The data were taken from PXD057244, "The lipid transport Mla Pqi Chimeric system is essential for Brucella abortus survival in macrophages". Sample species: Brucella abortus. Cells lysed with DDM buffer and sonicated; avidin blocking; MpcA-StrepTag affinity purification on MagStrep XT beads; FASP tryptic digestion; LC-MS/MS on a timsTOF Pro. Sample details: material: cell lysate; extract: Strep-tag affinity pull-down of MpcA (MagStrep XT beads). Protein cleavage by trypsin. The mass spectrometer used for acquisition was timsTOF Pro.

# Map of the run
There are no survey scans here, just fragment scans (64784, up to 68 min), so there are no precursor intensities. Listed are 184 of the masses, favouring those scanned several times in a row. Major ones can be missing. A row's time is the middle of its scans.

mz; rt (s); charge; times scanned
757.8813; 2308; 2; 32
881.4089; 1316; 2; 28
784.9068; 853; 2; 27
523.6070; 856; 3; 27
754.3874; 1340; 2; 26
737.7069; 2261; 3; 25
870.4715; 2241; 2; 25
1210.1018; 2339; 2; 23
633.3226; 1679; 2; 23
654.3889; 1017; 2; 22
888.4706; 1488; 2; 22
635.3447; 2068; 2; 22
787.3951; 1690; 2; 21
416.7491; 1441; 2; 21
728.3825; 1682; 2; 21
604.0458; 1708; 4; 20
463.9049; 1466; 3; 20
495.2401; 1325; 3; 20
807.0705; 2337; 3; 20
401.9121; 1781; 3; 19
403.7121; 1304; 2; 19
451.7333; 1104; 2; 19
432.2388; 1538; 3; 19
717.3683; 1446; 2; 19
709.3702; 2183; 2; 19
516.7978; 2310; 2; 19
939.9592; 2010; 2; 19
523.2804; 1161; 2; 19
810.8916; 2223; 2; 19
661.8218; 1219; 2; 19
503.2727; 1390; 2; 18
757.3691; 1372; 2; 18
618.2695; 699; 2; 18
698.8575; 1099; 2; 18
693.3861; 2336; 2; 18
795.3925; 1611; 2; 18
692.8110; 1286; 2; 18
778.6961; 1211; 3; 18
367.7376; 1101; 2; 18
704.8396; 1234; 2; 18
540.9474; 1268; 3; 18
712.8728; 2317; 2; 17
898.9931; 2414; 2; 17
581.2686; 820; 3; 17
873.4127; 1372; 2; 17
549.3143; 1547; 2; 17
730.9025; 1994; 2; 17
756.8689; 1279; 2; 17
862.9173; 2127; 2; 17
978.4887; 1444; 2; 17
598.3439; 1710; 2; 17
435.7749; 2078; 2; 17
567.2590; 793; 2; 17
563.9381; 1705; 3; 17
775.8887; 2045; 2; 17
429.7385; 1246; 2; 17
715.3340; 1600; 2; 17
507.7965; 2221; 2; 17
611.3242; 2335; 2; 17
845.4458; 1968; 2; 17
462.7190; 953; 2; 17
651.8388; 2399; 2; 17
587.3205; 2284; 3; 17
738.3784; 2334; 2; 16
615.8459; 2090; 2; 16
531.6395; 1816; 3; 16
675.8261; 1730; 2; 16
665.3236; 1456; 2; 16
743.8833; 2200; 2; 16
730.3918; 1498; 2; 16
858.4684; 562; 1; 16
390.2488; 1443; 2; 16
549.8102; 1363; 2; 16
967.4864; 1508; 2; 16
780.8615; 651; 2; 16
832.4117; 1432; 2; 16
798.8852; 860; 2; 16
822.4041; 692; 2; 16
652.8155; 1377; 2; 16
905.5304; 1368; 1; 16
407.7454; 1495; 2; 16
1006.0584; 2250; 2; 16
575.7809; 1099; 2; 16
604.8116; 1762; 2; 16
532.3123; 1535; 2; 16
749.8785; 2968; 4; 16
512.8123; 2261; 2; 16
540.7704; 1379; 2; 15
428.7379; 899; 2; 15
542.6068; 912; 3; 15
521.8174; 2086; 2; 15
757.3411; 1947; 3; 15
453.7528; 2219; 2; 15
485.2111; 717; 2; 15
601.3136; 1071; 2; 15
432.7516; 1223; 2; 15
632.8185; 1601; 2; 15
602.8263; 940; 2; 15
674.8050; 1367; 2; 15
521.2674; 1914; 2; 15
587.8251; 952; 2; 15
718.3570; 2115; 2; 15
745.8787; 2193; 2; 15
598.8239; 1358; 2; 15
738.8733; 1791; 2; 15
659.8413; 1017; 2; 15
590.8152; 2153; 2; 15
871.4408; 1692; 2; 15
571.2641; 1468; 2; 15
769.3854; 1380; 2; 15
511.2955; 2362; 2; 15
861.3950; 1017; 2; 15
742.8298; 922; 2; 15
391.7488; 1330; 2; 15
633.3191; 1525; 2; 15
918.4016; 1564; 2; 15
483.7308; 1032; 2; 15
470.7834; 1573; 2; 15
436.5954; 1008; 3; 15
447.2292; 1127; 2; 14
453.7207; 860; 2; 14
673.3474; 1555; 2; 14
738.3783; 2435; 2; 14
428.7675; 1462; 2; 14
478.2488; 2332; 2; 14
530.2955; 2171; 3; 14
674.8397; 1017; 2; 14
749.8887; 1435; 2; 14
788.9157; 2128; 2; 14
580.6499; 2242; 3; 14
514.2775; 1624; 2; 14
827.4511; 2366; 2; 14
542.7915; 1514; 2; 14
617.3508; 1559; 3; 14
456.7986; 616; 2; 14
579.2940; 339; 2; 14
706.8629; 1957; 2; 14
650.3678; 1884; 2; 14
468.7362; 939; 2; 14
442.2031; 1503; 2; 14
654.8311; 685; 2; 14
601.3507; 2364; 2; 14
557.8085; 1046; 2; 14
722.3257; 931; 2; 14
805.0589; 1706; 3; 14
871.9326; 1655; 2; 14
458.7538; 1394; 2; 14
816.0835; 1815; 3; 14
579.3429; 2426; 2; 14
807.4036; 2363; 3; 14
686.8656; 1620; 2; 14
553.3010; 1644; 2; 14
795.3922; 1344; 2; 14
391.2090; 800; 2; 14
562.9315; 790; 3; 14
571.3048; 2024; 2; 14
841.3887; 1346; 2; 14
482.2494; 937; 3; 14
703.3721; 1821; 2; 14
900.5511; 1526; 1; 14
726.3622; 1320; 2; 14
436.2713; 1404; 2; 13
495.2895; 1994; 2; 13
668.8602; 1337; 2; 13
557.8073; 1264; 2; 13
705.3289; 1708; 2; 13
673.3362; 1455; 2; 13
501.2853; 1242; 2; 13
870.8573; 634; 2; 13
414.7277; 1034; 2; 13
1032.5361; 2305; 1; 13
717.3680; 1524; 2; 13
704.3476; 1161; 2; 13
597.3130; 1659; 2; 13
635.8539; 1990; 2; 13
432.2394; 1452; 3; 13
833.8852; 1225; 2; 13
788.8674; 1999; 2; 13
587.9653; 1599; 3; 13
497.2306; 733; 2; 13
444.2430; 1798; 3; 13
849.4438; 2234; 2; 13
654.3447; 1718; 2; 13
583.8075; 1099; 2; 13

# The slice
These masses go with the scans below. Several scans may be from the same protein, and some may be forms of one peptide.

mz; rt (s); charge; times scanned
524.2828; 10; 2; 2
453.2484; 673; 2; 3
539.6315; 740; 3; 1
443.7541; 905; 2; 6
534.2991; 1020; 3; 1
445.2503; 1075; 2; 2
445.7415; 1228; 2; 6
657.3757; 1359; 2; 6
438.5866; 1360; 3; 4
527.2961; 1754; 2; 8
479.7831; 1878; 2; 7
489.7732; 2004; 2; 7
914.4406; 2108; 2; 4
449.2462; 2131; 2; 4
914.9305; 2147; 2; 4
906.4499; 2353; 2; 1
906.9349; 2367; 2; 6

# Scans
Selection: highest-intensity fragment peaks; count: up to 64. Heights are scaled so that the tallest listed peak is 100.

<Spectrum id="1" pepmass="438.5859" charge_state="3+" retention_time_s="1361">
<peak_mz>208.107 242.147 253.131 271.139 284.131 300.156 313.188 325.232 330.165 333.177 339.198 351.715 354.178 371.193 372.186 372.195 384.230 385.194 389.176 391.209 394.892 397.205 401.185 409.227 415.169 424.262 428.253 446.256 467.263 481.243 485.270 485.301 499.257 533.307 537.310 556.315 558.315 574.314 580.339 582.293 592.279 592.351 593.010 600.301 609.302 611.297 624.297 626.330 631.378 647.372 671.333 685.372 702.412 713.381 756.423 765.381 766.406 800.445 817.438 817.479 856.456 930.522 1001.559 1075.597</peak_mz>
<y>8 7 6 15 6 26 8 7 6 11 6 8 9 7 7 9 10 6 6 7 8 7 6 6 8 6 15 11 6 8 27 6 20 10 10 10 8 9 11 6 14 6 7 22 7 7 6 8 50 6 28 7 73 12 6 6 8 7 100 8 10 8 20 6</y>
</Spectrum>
Peak annotations: 242.15: b2, 271.14: internal QAA, 300.16: internal AID, 313.19: b3, 333.18: y3, 351.72: y7++, 371.19: internal AAID, 372.19: internal DAGK, 384.23: b4, 409.23: y8++, 428.25: y4-H2O, 446.26: y4, 631.38: y6, 702.41: y7, 817.44: y8, 930.52: y9, 1001.56: y10
Leading candidate: IQAAIDAGKLDAK (0.99)
Source protein: Large ribosomal subunit protein uL15 (rplO, Q57CS7)

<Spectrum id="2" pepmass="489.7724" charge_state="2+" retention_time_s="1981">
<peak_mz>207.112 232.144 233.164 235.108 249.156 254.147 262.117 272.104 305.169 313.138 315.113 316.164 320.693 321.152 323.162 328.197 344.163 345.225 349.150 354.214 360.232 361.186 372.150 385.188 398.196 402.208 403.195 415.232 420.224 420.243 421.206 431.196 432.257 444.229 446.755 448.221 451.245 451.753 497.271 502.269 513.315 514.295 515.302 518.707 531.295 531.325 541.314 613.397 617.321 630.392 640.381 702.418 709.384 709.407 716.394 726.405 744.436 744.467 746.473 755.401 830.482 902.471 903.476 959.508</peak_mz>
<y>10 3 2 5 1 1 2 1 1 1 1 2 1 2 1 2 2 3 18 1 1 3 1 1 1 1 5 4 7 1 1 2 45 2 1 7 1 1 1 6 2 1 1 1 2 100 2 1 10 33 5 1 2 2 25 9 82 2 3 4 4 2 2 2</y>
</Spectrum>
Peak annotations: 207.11: a2, 232.14: y2, 235.11: b2, 262.12: internal FN, 321.15: a3, 328.20: y3-NH3, 345.23: y3, 349.15: b3, 361.19: internal FNV, 415.23: y4-NH3, 420.22: a4, 431.20: b4-NH3, 432.26: y4, 448.22: b4, 513.32: y5-H2O, 514.30: y5-NH3, 531.33: y5, 630.39: y6, 744.44: y7
Leading candidate: SFNVVSLGR (0.99)
Source protein: Large ribosomal subunit protein uL15 (rplO, Q57CS7)

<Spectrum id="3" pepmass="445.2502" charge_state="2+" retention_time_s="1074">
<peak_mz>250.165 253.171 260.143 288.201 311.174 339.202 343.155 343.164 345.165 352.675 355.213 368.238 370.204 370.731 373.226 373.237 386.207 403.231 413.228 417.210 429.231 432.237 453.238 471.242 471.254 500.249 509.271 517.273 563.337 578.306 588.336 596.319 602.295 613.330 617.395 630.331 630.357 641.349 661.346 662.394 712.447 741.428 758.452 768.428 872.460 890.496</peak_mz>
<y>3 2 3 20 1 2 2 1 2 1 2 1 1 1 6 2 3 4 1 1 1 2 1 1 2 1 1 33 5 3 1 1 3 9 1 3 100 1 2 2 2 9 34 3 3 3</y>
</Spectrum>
Peak annotations: 260.14: b2, 288.20: y2, 343.16: internal LND, 355.21: b3-H2O, 373.23: b3, 386.21: y3-NH3, 403.23: y3, 471.25: internal KLND, 500.25: y4-NH3, 517.27: y4, 602.30: b5, 613.33: y5-NH3, 630.36: y5, 741.43: y6-NH3, 758.45: y6
Leading candidate: MKLNDLR (0.99)
Source protein: Large ribosomal subunit protein uL15 (rplO, Q57CS7)

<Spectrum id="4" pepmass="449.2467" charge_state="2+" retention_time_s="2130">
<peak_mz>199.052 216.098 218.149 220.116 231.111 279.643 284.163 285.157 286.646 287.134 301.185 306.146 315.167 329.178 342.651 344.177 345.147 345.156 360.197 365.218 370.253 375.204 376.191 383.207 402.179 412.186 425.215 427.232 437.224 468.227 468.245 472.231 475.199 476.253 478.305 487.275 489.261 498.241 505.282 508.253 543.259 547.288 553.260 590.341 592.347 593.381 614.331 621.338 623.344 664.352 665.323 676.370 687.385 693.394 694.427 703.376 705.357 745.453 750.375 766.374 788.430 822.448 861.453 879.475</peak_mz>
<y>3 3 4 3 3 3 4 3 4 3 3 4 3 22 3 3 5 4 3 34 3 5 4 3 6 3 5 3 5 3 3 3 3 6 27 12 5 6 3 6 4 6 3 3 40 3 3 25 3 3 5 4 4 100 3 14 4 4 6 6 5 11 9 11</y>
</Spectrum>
Peak annotations: 216.10: internal TN, 218.15: y2, 306.15: b3, 365.22: y3, 375.20: internal NIF, 402.18: b4-H2O, 476.25: internal FTNI, 478.31: y4, 592.35: y5, 676.37: y6-NH3, 693.39: y6, 822.45: y7-H2O
Leading candidate: GFTNIFAK (0.99)
Source protein: Large ribosomal subunit protein uL15 (rplO, Q57CS7)

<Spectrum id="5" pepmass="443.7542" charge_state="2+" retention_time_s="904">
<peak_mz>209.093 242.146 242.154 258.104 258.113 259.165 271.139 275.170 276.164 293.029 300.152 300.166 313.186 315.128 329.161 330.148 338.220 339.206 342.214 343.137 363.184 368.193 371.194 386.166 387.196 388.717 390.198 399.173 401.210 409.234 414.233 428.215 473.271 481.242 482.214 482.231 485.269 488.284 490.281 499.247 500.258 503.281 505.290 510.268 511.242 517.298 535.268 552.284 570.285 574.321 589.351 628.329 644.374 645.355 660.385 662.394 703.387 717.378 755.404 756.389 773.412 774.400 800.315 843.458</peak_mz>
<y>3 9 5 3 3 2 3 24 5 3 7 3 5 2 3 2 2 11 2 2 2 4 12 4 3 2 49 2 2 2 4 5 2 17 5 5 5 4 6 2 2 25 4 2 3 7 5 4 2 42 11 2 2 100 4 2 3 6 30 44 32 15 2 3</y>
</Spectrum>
Compared with scan 1, this peptide measures about 427.24 Da lighter. Shared peaks include that scan's b3. Moved by the same mass: that scan's y7 to 275.17 (y3 here), y8 to 390.20 (y4 here), y9 to 503.28 (y5 here), y10 to 574.32 (y6 here).
Peak annotations: 271.14: internal QAA, 275.17: y3, 300.15: internal AID, 313.19: b3, 371.19: internal AAID, 390.20: y4, 485.27: y5-H2O, 503.28: y5, 574.32: y6, 628.33: y7-NH3, 645.36: y7, 755.40: y8-H2O, 756.39: y8-NH3, 773.41: y8
Leading candidate: IQAAIDAGK (0.99)
Source protein: Large ribosomal subunit protein uL15 (rplO, Q57CS7)

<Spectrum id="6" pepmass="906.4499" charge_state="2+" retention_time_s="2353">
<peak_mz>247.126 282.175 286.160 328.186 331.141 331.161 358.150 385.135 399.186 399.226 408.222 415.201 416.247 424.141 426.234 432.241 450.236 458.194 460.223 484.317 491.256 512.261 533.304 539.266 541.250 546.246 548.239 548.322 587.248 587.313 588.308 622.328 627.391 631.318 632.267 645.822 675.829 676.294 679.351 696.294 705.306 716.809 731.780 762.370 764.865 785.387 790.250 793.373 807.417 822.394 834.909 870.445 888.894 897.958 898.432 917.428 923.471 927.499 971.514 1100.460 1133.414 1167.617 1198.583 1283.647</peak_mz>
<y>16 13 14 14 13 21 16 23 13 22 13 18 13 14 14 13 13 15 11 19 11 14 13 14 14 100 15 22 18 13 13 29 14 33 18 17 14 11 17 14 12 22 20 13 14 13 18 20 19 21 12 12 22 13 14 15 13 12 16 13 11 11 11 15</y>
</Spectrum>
Peak annotations: 331.16: b4, 426.23: b5-H2O, 548.32: y4, 675.83: y12-H2O++, 679.35: y5, 762.37: b8, 807.42: y6
Leading candidate: SGVSINGFEGGQMPIYR (0.90)
Source protein: Large ribosomal subunit protein uL15 (rplO, Q57CS7)

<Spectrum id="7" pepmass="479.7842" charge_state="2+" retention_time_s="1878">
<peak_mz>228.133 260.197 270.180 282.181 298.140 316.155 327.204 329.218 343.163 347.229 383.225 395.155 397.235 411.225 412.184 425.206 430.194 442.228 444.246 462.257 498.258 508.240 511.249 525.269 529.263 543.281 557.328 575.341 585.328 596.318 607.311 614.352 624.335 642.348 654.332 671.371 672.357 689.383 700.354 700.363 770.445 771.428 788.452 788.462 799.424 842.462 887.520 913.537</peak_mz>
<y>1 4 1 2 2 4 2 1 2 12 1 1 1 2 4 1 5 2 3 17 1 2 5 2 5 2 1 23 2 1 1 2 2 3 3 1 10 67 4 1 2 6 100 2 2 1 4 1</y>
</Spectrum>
Peak annotations: 228.13: internal NL, 260.20: y2, 270.18: b3, 327.20: internal VNL, 329.22: y3-H2O, 343.16: internal NLD, 347.23: y3, 430.19: internal NLDS, 442.23: internal VNLD, 444.25: y4-H2O, 462.26: y4, 557.33: y5-H2O, 575.34: y5, 671.37: y6-H2O, 672.36: y6-NH3, 689.38: y6, 770.45: y7-H2O, 771.43: y7-NH3, 788.45: y7, 887.52: y8
Leading candidate: AVVNLDSLK (0.99)
Source protein: Large ribosomal subunit protein uL15 (rplO, Q57CS7)

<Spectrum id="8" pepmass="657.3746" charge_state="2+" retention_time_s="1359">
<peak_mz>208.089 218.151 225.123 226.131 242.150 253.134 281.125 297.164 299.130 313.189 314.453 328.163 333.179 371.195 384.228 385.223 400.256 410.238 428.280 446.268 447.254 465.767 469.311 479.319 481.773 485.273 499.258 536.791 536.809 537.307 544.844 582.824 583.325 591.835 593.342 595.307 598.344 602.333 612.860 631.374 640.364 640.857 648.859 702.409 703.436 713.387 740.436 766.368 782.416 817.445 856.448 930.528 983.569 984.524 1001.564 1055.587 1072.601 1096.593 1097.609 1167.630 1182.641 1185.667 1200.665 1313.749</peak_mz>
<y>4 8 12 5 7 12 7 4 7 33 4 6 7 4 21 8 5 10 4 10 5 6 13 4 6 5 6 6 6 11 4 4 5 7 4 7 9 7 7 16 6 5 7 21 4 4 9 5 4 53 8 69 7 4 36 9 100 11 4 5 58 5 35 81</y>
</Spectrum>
The same neutral mass as scan 1, at another charge and at about the same time. Shared peaks include scan 1's b4, y3, y4, y6, y7, y8, y9 and y10.
Peak annotations: 218.15: y2, 225.12: b2-NH3, 242.15: b2, 313.19: b3, 333.18: y3, 371.20: internal AAID, 384.23: b4, 446.27: y4, 465.77: y9++, 536.81: y11++, 591.84: y12-H2O++, 595.31: b6-NH3, 631.37: y6, 648.86: precursor-NH3++, 702.41: y7, 817.45: y8, 930.53: y9, 983.57: y10-H2O, 984.52: y10-NH3, 1001.56: y10, 1055.59: y11-NH3, 1072.60: y11, 1096.59: b11, 1167.63: b12, 1182.64: y12-H2O, 1200.67: y12, 1313.75: precursor
Leading candidate: IQAAIDAGKLDAK (0.99)
Source protein: Large ribosomal subunit protein uL15 (rplO, Q57CS7)

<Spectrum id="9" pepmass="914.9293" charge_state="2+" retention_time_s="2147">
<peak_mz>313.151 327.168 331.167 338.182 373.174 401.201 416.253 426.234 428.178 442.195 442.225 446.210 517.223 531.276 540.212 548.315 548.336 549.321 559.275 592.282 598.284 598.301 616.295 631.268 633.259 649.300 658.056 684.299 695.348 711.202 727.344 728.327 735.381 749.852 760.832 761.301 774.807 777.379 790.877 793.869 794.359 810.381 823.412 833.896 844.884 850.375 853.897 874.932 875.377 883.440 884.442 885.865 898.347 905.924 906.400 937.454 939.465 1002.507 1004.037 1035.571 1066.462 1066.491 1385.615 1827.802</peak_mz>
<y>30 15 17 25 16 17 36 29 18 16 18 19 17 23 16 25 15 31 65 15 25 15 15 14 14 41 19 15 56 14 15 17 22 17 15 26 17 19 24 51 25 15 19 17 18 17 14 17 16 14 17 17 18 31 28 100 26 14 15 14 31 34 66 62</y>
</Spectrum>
Peak annotations: 313.15: b4-H2O, 331.17: b4, 338.18: y2, 373.17: internal SIN[+0.9840]G, 426.23: b5-H2O, 531.28: a6, 548.32: y4, 559.28: b6, 598.28: b7-H2O, 616.30: b7, 684.30: y12-H2O++, 695.35: y5, 749.85: y13++, 823.41: y6, 833.90: y15-H2O++, 875.38: b9-NH3, 905.92: precursor-H2O++, 906.40: precursor-NH3++, 937.45: y8, 1066.49: y9, 1385.62: y12
Leading candidate: SGVSIN[+0.9840]GFEGGQM[+15.9949]PIYR (0.99)
Source protein: Large ribosomal subunit protein uL15 (rplO, Q57CS7)

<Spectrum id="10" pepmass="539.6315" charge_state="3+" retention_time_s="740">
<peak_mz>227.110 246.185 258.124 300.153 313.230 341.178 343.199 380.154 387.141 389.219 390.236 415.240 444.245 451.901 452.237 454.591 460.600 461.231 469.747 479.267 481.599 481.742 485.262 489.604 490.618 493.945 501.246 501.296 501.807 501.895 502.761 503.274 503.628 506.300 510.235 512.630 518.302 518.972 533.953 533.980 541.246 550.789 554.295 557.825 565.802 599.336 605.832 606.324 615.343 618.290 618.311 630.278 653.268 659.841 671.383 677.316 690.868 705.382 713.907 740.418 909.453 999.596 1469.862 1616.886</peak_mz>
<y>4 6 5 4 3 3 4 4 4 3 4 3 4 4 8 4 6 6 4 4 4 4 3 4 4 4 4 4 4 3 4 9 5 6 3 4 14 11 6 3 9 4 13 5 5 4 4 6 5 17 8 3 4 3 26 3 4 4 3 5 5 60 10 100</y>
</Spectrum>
Peak annotations: 246.19: y2, 258.12: b2-H2O, 389.22: b3, 390.24: y4, 444.25: b7++, 485.26: b4-H2O, 503.27: b4, 518.30: precursor-CH4SO+++, 533.95: precursor-NH3+++, 554.30: b5-CH4SO, 557.83: y10++, 565.80: b9++, 605.83: y11-H2O++, 606.32: y11-NH3++, 618.29: b5, 671.38: y12++, 999.60: y9, 1469.86: y13, 1616.89: precursor
Leading candidate: M[+15.9949]KLNDLRDKPGSVK (0.99)
Source protein: Large ribosomal subunit protein uL15 (rplO, Q57CS7)

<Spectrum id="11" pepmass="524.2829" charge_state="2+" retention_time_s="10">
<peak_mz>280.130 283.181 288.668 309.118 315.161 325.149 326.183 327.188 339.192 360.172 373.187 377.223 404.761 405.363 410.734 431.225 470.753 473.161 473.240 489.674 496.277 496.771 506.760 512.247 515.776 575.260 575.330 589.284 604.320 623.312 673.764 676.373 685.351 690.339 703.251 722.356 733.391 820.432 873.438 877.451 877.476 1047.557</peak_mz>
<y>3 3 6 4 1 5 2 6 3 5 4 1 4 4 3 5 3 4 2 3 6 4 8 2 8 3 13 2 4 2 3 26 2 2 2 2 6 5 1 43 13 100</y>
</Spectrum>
Peak annotations: 315.16: b4, 373.19: y4-NH3, 473.24: b6, 512.25: b7-H2O, 515.78: precursor-NH3++, 575.33: y6, 676.37: y7, 733.39: y8, 820.43: y9, 873.44: b11, 877.45: y10, 1047.56: precursor
Leading candidate: GIGSGTGKTGGR (0.99)
Source protein: Large ribosomal subunit protein uL15 (rplO, Q57CS7)

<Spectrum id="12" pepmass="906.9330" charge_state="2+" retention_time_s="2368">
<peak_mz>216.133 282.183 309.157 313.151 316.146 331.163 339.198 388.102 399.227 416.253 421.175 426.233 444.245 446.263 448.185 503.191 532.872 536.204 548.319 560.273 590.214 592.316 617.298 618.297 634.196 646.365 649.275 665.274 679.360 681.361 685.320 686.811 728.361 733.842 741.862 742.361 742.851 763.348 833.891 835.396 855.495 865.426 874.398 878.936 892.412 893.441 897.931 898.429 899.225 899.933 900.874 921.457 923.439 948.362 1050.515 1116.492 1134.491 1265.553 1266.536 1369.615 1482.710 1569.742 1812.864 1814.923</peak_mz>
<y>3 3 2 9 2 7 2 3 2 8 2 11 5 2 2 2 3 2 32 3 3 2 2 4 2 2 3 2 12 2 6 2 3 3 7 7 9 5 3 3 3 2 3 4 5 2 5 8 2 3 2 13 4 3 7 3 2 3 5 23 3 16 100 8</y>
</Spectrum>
Compared with scan 6, this peptide measures about 0.97 Da heavier. The peaks in common include scan 6's b4, y4 and y5. Shifted by that mass: scan 6's b8 to 763.35.
Peak annotations: 216.13: a3, 313.15: b4-H2O, 331.16: b4, 416.25: a5, 426.23: b5-H2O, 444.25: b5, 548.32: y4, 679.36: y5, 685.32: y12++, 741.86: y13++, 742.36: y13++ M+1, 763.35: b8, 874.40: b9-H2O, 892.41: b9, 897.93: precursor-H2O++, 898.43: precursor-NH3++, 921.46: y8, 1050.52: y9, 1116.49: b12-H2O, 1134.49: b12, 1265.55: b13, 1369.62: y12, 1482.71: y13, 1569.74: y14, 1812.86: precursor
Leading candidate: SGVSIN[+0.9840]GFEGGQMPIYR (0.85); alternatively none of these (0.15)
Source protein: Large ribosomal subunit protein uL15 (rplO, Q57CS7)

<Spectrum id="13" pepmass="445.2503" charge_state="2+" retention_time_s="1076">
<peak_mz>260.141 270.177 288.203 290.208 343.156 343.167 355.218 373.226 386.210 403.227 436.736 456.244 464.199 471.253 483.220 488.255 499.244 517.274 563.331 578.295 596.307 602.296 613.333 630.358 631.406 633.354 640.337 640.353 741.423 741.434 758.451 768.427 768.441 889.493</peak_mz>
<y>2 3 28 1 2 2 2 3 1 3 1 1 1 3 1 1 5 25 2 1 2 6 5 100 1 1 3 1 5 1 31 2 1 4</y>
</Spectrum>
Same precursor as scan 3 and at about the same time. Shared peaks include scan 3's b2, b3, b5, y2, y3, y4, y5 and y6.
Peak annotations: 260.14: b2, 288.20: y2, 355.22: b3-H2O, 373.23: b3, 403.23: y3, 436.74: precursor-NH3++, 456.24: internal LNDL, 471.25: internal KLND, 517.27: y4, 602.30: b5, 613.33: y5-NH3, 630.36: y5, 741.42: y6-NH3, 758.45: y6, 889.49: precursor
Leading candidate: MKLNDLR (0.99)
Source protein: Large ribosomal subunit protein uL15 (rplO, Q57CS7)

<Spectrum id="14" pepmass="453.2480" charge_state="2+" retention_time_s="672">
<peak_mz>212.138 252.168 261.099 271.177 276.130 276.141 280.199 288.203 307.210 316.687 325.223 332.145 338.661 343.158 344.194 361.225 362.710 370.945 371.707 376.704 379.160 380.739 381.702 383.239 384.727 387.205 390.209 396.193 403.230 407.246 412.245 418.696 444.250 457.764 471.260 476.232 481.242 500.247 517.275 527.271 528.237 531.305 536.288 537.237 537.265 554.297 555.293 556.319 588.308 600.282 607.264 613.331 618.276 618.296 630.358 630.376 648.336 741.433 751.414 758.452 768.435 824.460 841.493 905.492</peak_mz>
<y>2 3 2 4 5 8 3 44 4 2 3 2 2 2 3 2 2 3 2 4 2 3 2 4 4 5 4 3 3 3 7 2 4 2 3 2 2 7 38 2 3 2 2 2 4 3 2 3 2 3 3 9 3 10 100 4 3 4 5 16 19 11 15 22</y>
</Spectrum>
Relative to scan 13, the neutral mass is about 16.00 Da heavier. The peaks in common include that scan's y2, y3, y4, y5 and y6. Moved by the same mass: scan 13's b2 to 276.14, b5 to 618.30.
Peak annotations: 212.14: b2-CH4SO, 271.18: y2-NH3, 276.14: b2, 288.20: y2, 325.22: b3-CH4SO, 361.23: a3, 403.23: y3, 444.25: precursor-H2O++, 471.26: internal KLND, 500.25: y4-NH3, 517.28: y4, 554.30: b5-CH4SO, 600.28: b5-H2O, 613.33: y5-NH3, 618.30: b5, 630.36: y5, 741.43: y6-NH3, 758.45: y6, 905.49: precursor
Leading candidate: M[+15.9949]KLNDLR (0.99)
Source protein: Large ribosomal subunit protein uL15 (rplO, Q57CS7)

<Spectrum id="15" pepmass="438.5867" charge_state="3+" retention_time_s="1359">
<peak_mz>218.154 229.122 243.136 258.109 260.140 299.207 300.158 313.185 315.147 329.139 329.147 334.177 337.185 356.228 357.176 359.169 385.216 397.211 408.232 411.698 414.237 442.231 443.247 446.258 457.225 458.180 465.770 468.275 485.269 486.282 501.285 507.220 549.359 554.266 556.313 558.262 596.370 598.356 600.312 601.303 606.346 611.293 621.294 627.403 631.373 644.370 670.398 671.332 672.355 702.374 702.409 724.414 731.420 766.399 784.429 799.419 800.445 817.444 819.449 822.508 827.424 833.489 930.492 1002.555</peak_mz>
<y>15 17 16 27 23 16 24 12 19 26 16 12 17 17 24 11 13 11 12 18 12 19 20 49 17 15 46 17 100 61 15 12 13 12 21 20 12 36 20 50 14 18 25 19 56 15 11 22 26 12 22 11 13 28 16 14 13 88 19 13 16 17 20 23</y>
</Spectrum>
Same precursor as scan 1 and at about the same time. Shared peaks include that scan's b3, y4, y6, y7 and y8.
Peak annotations: 218.15: y2, 299.21: internal GKL, 313.19: b3, 357.18: internal IDAG, 414.24: internal GKLD, 446.26: y4, 465.77: y9++, 501.29: y10++, 631.37: y6, 702.41: y7, 799.42: y8-H2O, 817.44: y8
Leading candidate: IQAAIDAGKLDAK (0.99)
Source protein: Large ribosomal subunit protein uL15 (rplO, Q57CS7)

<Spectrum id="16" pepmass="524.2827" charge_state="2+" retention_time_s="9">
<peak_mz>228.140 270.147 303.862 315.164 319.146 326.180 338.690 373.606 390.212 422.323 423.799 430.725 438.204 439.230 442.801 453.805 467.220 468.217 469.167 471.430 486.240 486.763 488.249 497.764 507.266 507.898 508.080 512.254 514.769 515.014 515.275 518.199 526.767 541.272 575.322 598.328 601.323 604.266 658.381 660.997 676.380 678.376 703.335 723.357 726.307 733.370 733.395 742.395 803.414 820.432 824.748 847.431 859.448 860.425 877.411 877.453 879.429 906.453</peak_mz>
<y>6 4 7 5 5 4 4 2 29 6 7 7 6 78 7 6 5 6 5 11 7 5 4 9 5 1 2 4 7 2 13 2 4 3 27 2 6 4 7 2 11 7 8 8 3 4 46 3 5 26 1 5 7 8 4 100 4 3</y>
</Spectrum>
Same precursor as scan 11 and at about the same time. Shared peaks include that scan's b4, y6, y7, y8, y9 and y10.
Peak annotations: 315.16: b4, 338.69: y7++, 390.21: y4, 439.23: y10++, 486.76: y11-H2O++, 512.25: b7-H2O, 515.28: precursor-H2O++, 575.32: y6, 676.38: y7, 733.40: y8, 803.41: y9-NH3, 820.43: y9, 859.45: y10-H2O, 860.43: y10-NH3, 877.45: y10
Leading candidate: GIGSGTGKTGGR (0.99)
Source protein: Large ribosomal subunit protein uL15 (rplO, Q57CS7)

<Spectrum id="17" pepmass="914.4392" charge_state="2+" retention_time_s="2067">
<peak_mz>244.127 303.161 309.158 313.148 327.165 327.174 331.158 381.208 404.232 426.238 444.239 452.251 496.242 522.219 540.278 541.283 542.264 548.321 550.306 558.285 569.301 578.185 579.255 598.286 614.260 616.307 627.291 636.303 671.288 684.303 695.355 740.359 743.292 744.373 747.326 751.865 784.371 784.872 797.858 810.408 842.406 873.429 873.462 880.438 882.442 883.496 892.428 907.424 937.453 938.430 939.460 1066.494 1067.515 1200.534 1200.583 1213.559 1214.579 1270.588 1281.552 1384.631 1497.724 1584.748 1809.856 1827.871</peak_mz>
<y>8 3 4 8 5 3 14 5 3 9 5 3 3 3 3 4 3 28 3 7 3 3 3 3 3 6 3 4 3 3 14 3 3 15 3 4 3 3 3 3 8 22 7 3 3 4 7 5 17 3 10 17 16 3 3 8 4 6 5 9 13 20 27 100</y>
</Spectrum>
Compared with scan 9, this peptide measures about 0.98 Da lighter. Shared peaks include scan 9's b4, y4, y5, y8 and y9. Moved by the same mass: that scan's b6 to 558.29, y12 to 1384.63.
Peak annotations: 244.13: b3, 313.15: b4-H2O, 331.16: b4, 426.24: b5-H2O, 444.24: b5, 540.28: b6-H2O, 548.32: y4, 558.29: b6, 598.29: b7-NH3, 627.29: y11-NH3++, 684.30: y12-NH3++, 695.36: y5, 740.36: y13-H2O++, 744.37: b8-H2O, 784.37: y14-NH3++, 784.87: y14-NH3++ M+1, 810.41: y15-CH4SO++, 842.41: y15++, 880.44: y7, 882.44: precursor-CH4SO++, 937.45: y8, 1066.49: y9, 1213.56: y10, 1270.59: y11, 1384.63: y12, 1497.72: y13, 1584.75: y14, 1827.87: precursor
Leading candidate: SGVSINGFEGGQM[+15.9949]PIYR (0.99)
Source protein: Large ribosomal subunit protein uL15 (rplO, Q57CS7)

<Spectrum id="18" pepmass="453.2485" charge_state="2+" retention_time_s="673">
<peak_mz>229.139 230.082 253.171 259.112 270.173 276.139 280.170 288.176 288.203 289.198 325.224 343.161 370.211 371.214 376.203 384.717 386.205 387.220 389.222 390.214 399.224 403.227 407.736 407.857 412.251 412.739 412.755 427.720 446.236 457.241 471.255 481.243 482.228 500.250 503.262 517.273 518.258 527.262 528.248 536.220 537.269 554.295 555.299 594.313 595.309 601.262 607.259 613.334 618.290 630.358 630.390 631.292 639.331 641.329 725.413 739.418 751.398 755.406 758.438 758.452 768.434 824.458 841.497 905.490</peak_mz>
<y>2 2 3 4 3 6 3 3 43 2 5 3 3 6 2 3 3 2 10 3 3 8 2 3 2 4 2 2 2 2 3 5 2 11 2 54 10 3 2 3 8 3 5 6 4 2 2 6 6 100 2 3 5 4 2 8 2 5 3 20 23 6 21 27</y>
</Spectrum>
Same precursor as scan 14 and at about the same time. Shared peaks include scan 14's b2, b5, y2, y3, y4, y5 and y6.
Peak annotations: 259.11: b2-NH3, 276.14: b2, 288.20: y2, 325.22: b3-CH4SO, 343.16: internal LND, 371.21: b3-H2O, 386.21: y3-NH3, 389.22: b3, 403.23: y3, 471.26: internal KLND, 500.25: y4-NH3, 503.26: b4, 517.27: y4, 554.30: b5-CH4SO, 601.26: b5-NH3, 613.33: y5-NH3, 618.29: b5, 630.36: y5, 758.45: y6, 905.49: precursor
Leading candidate: M[+15.9949]KLNDLR (0.99)
Source protein: Large ribosomal subunit protein uL15 (rplO, Q57CS7)

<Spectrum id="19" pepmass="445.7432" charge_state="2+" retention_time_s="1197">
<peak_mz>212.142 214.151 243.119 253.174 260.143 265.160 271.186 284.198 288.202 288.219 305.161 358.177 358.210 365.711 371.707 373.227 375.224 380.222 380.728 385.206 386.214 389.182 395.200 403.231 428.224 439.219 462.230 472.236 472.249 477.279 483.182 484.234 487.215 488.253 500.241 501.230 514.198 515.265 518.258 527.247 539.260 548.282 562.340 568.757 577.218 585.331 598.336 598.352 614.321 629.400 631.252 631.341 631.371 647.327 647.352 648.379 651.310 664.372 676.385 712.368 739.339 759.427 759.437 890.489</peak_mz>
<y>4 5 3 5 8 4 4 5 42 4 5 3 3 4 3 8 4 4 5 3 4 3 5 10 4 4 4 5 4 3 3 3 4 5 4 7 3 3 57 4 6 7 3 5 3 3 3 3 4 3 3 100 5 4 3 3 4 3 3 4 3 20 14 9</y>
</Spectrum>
Against scan 13, this peptide measures about 0.99 Da heavier. Shared peaks include that scan's b2, b3, y2 and y3. Moved by the same mass: that scan's y4 to 518.26, y5 to 631.34, y6 to 759.44.
Peak annotations: 243.12: b2-NH3, 260.14: b2, 288.20: y2, 371.71: y6-NH3++, 373.23: b3, 380.22: y6++, 403.23: y3, 488.25: b4, 501.23: y4-NH3, 518.26: y4, 631.34: y5, 759.44: y6
Leading candidate: MKLN[+0.9840]DLR (0.99)
Source protein: Large ribosomal subunit protein uL15 (rplO, Q57CS7)

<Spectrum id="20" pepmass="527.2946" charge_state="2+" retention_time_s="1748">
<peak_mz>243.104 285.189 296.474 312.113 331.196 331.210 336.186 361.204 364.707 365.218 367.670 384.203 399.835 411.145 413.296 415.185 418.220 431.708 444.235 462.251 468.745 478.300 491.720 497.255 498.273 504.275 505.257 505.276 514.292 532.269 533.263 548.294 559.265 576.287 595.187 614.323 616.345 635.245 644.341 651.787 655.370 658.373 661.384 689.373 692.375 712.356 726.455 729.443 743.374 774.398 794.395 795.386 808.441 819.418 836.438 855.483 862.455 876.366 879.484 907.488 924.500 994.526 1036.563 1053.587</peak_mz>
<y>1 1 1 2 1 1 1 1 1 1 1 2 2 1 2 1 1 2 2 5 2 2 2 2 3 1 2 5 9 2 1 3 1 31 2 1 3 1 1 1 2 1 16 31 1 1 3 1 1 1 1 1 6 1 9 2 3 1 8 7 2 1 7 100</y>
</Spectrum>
Against scan 4, the neutral mass is about 156.10 Da heavier. The peaks in common include that scan's y3 and y4. Moved by the same mass: scan 4's b3 to 462.25 (b4 here).
Peak annotations: 336.19: b6-H2O++, 361.20: b3, 365.22: y3, 444.24: b4-H2O, 462.25: b4, 478.30: y4, 548.29: a5, 559.27: b5-NH3, 576.29: b5, 689.37: b6, 808.44: a7, 819.42: b7-NH3, 836.44: b7, 879.48: y8-H2O, 907.49: b8, 1053.59: precursor
Leading candidate: RGFTNIFAK (0.99)
Source protein: Large ribosomal subunit protein uL15 (rplO, Q57CS7)

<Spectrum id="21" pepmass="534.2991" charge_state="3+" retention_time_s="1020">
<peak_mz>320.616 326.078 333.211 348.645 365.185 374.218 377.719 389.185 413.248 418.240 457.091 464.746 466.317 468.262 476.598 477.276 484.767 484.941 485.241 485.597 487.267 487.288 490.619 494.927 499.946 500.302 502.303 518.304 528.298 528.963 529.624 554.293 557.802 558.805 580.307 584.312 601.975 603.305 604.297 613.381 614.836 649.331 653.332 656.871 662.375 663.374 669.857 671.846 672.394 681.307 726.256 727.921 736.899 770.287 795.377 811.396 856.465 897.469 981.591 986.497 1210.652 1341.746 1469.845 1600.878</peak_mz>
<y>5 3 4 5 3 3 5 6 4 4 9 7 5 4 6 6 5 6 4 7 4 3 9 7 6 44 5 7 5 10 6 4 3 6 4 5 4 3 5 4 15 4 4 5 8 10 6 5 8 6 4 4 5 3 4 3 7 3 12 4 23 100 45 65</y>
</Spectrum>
Against scan 10, the neutral mass is about 16.00 Da lighter. Shared peaks include scan 10's y13. Shifted by that mass, divided by the ion's charge: scan 10's b4 to 487.27, b9++ to 557.80.
Peak annotations: 333.21: y3, 485.24: b8-NH3++, 487.27: b4, 487.29: y5, 490.62: y13+++, 500.30: y9++, 528.30: precursor-H2O+++, 557.80: b9++, 614.84: y11++, 662.38: y12-H2O++, 669.86: b12-NH3++, 981.59: y9-H2O, 986.50: b8, 1210.65: y11-H2O, 1341.75: y12, 1469.85: y13, 1600.88: precursor
Leading candidate: MKLNDLRDKPGSVK (0.99)
Source protein: Large ribosomal subunit protein uL15 (rplO, Q57CS7)

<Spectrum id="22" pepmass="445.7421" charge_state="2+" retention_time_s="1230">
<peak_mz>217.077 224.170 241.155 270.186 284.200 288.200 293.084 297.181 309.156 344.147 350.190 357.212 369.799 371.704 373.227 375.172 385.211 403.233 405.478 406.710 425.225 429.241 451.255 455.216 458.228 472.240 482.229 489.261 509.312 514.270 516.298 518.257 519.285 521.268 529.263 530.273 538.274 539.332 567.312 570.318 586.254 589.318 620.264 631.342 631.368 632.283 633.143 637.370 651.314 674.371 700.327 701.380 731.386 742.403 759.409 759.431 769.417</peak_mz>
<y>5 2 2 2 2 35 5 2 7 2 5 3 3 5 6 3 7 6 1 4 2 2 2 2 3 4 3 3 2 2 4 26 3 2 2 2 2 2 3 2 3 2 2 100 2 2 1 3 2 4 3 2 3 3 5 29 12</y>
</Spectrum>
The same precursor as scan 19. The peaks in common include scan 19's b3, y2, y3, y4, y5 and y6.
Peak annotations: 288.20: y2, 344.15: internal LN[+0.9840]D, 357.21: internal KLN[+0.9840], 371.70: y6-NH3++, 373.23: b3, 403.23: y3, 472.24: internal KLN[+0.9840]D, 518.26: y4, 586.25: b5-NH3, 631.34: y5, 742.40: y6-NH3, 759.43: y6
Leading candidate: MKLN[+0.9840]DLR (0.98)
Source protein: Large ribosomal subunit protein uL15 (rplO, Q57CS7)

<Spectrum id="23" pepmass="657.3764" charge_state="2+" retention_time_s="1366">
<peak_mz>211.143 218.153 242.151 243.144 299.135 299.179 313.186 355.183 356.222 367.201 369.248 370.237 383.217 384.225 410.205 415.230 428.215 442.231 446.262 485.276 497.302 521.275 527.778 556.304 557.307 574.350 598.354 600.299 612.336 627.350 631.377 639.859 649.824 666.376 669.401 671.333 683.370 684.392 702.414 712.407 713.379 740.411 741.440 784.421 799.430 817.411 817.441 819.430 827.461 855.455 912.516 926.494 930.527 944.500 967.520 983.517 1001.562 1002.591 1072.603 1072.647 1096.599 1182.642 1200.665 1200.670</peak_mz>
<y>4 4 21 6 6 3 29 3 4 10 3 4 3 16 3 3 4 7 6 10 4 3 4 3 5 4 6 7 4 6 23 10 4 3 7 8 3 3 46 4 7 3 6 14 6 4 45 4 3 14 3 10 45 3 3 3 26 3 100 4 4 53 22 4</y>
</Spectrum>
The same neutral mass as scan 15, at another charge and at about the same time. The peaks in common include that scan's b3, y2, y4, y6, y7 and y8.
Peak annotations: 218.15: y2, 242.15: b2, 313.19: b3, 367.20: b4-NH3, 384.23: b4, 446.26: y4, 497.30: b5, 574.35: y5, 612.34: b6, 631.38: y6, 683.37: b7, 702.41: y7, 799.43: y8-H2O, 817.44: y8, 912.52: y9-H2O, 930.53: y9, 1001.56: y10, 1072.60: y11, 1096.60: b11, 1182.64: y12-H2O, 1200.67: y12
Leading candidate: IQAAIDAGKLDAK (0.99)
Source protein: Large ribosomal subunit protein uL15 (rplO, Q57CS7)

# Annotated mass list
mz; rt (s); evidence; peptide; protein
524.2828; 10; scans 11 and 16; GIGSGTGKTGGR; rplO
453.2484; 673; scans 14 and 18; M[+15.9949]KLNDLR; rplO
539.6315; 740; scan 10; M[+15.9949]KLNDLRDKPGSVK; rplO
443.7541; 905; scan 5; IQAAIDAGK; rplO
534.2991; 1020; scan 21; MKLNDLRDKPGSVK; rplO
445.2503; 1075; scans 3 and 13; MKLNDLR; rplO
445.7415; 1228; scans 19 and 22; MKLN[+0.9840]DLR; rplO
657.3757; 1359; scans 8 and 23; IQAAIDAGKLDAK; rplO
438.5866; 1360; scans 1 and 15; IQAAIDAGKLDAK; rplO
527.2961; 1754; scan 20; RGFTNIFAK; rplO
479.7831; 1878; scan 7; AVVNLDSLK; rplO
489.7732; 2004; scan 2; SFNVVSLGR; rplO
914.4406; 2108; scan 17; SGVSINGFEGGQM[+15.9949]PIYR; rplO
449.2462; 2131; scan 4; GFTNIFAK; rplO
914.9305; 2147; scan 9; SGVSIN[+0.9840]GFEGGQM[+15.9949]PIYR; rplO
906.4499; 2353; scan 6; SGVSINGFEGGQMPIYR; rplO
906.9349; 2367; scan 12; SGVSIN[+0.9840]GFEGGQMPIYR; rplO

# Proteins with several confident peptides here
- Scans 1, 2, 3, 4, 5, 6, 7, 8, 9, 10, 11, 12, 13, 14, 15, 16, 17, 18, 19, 20, 21, 22 and 23: 10 peptides of Large ribosomal subunit protein uL15 (rplO, Q57CS7). These scans cover residues 1-14, 22-33, 42-58 and 63-102 of its 156 residues.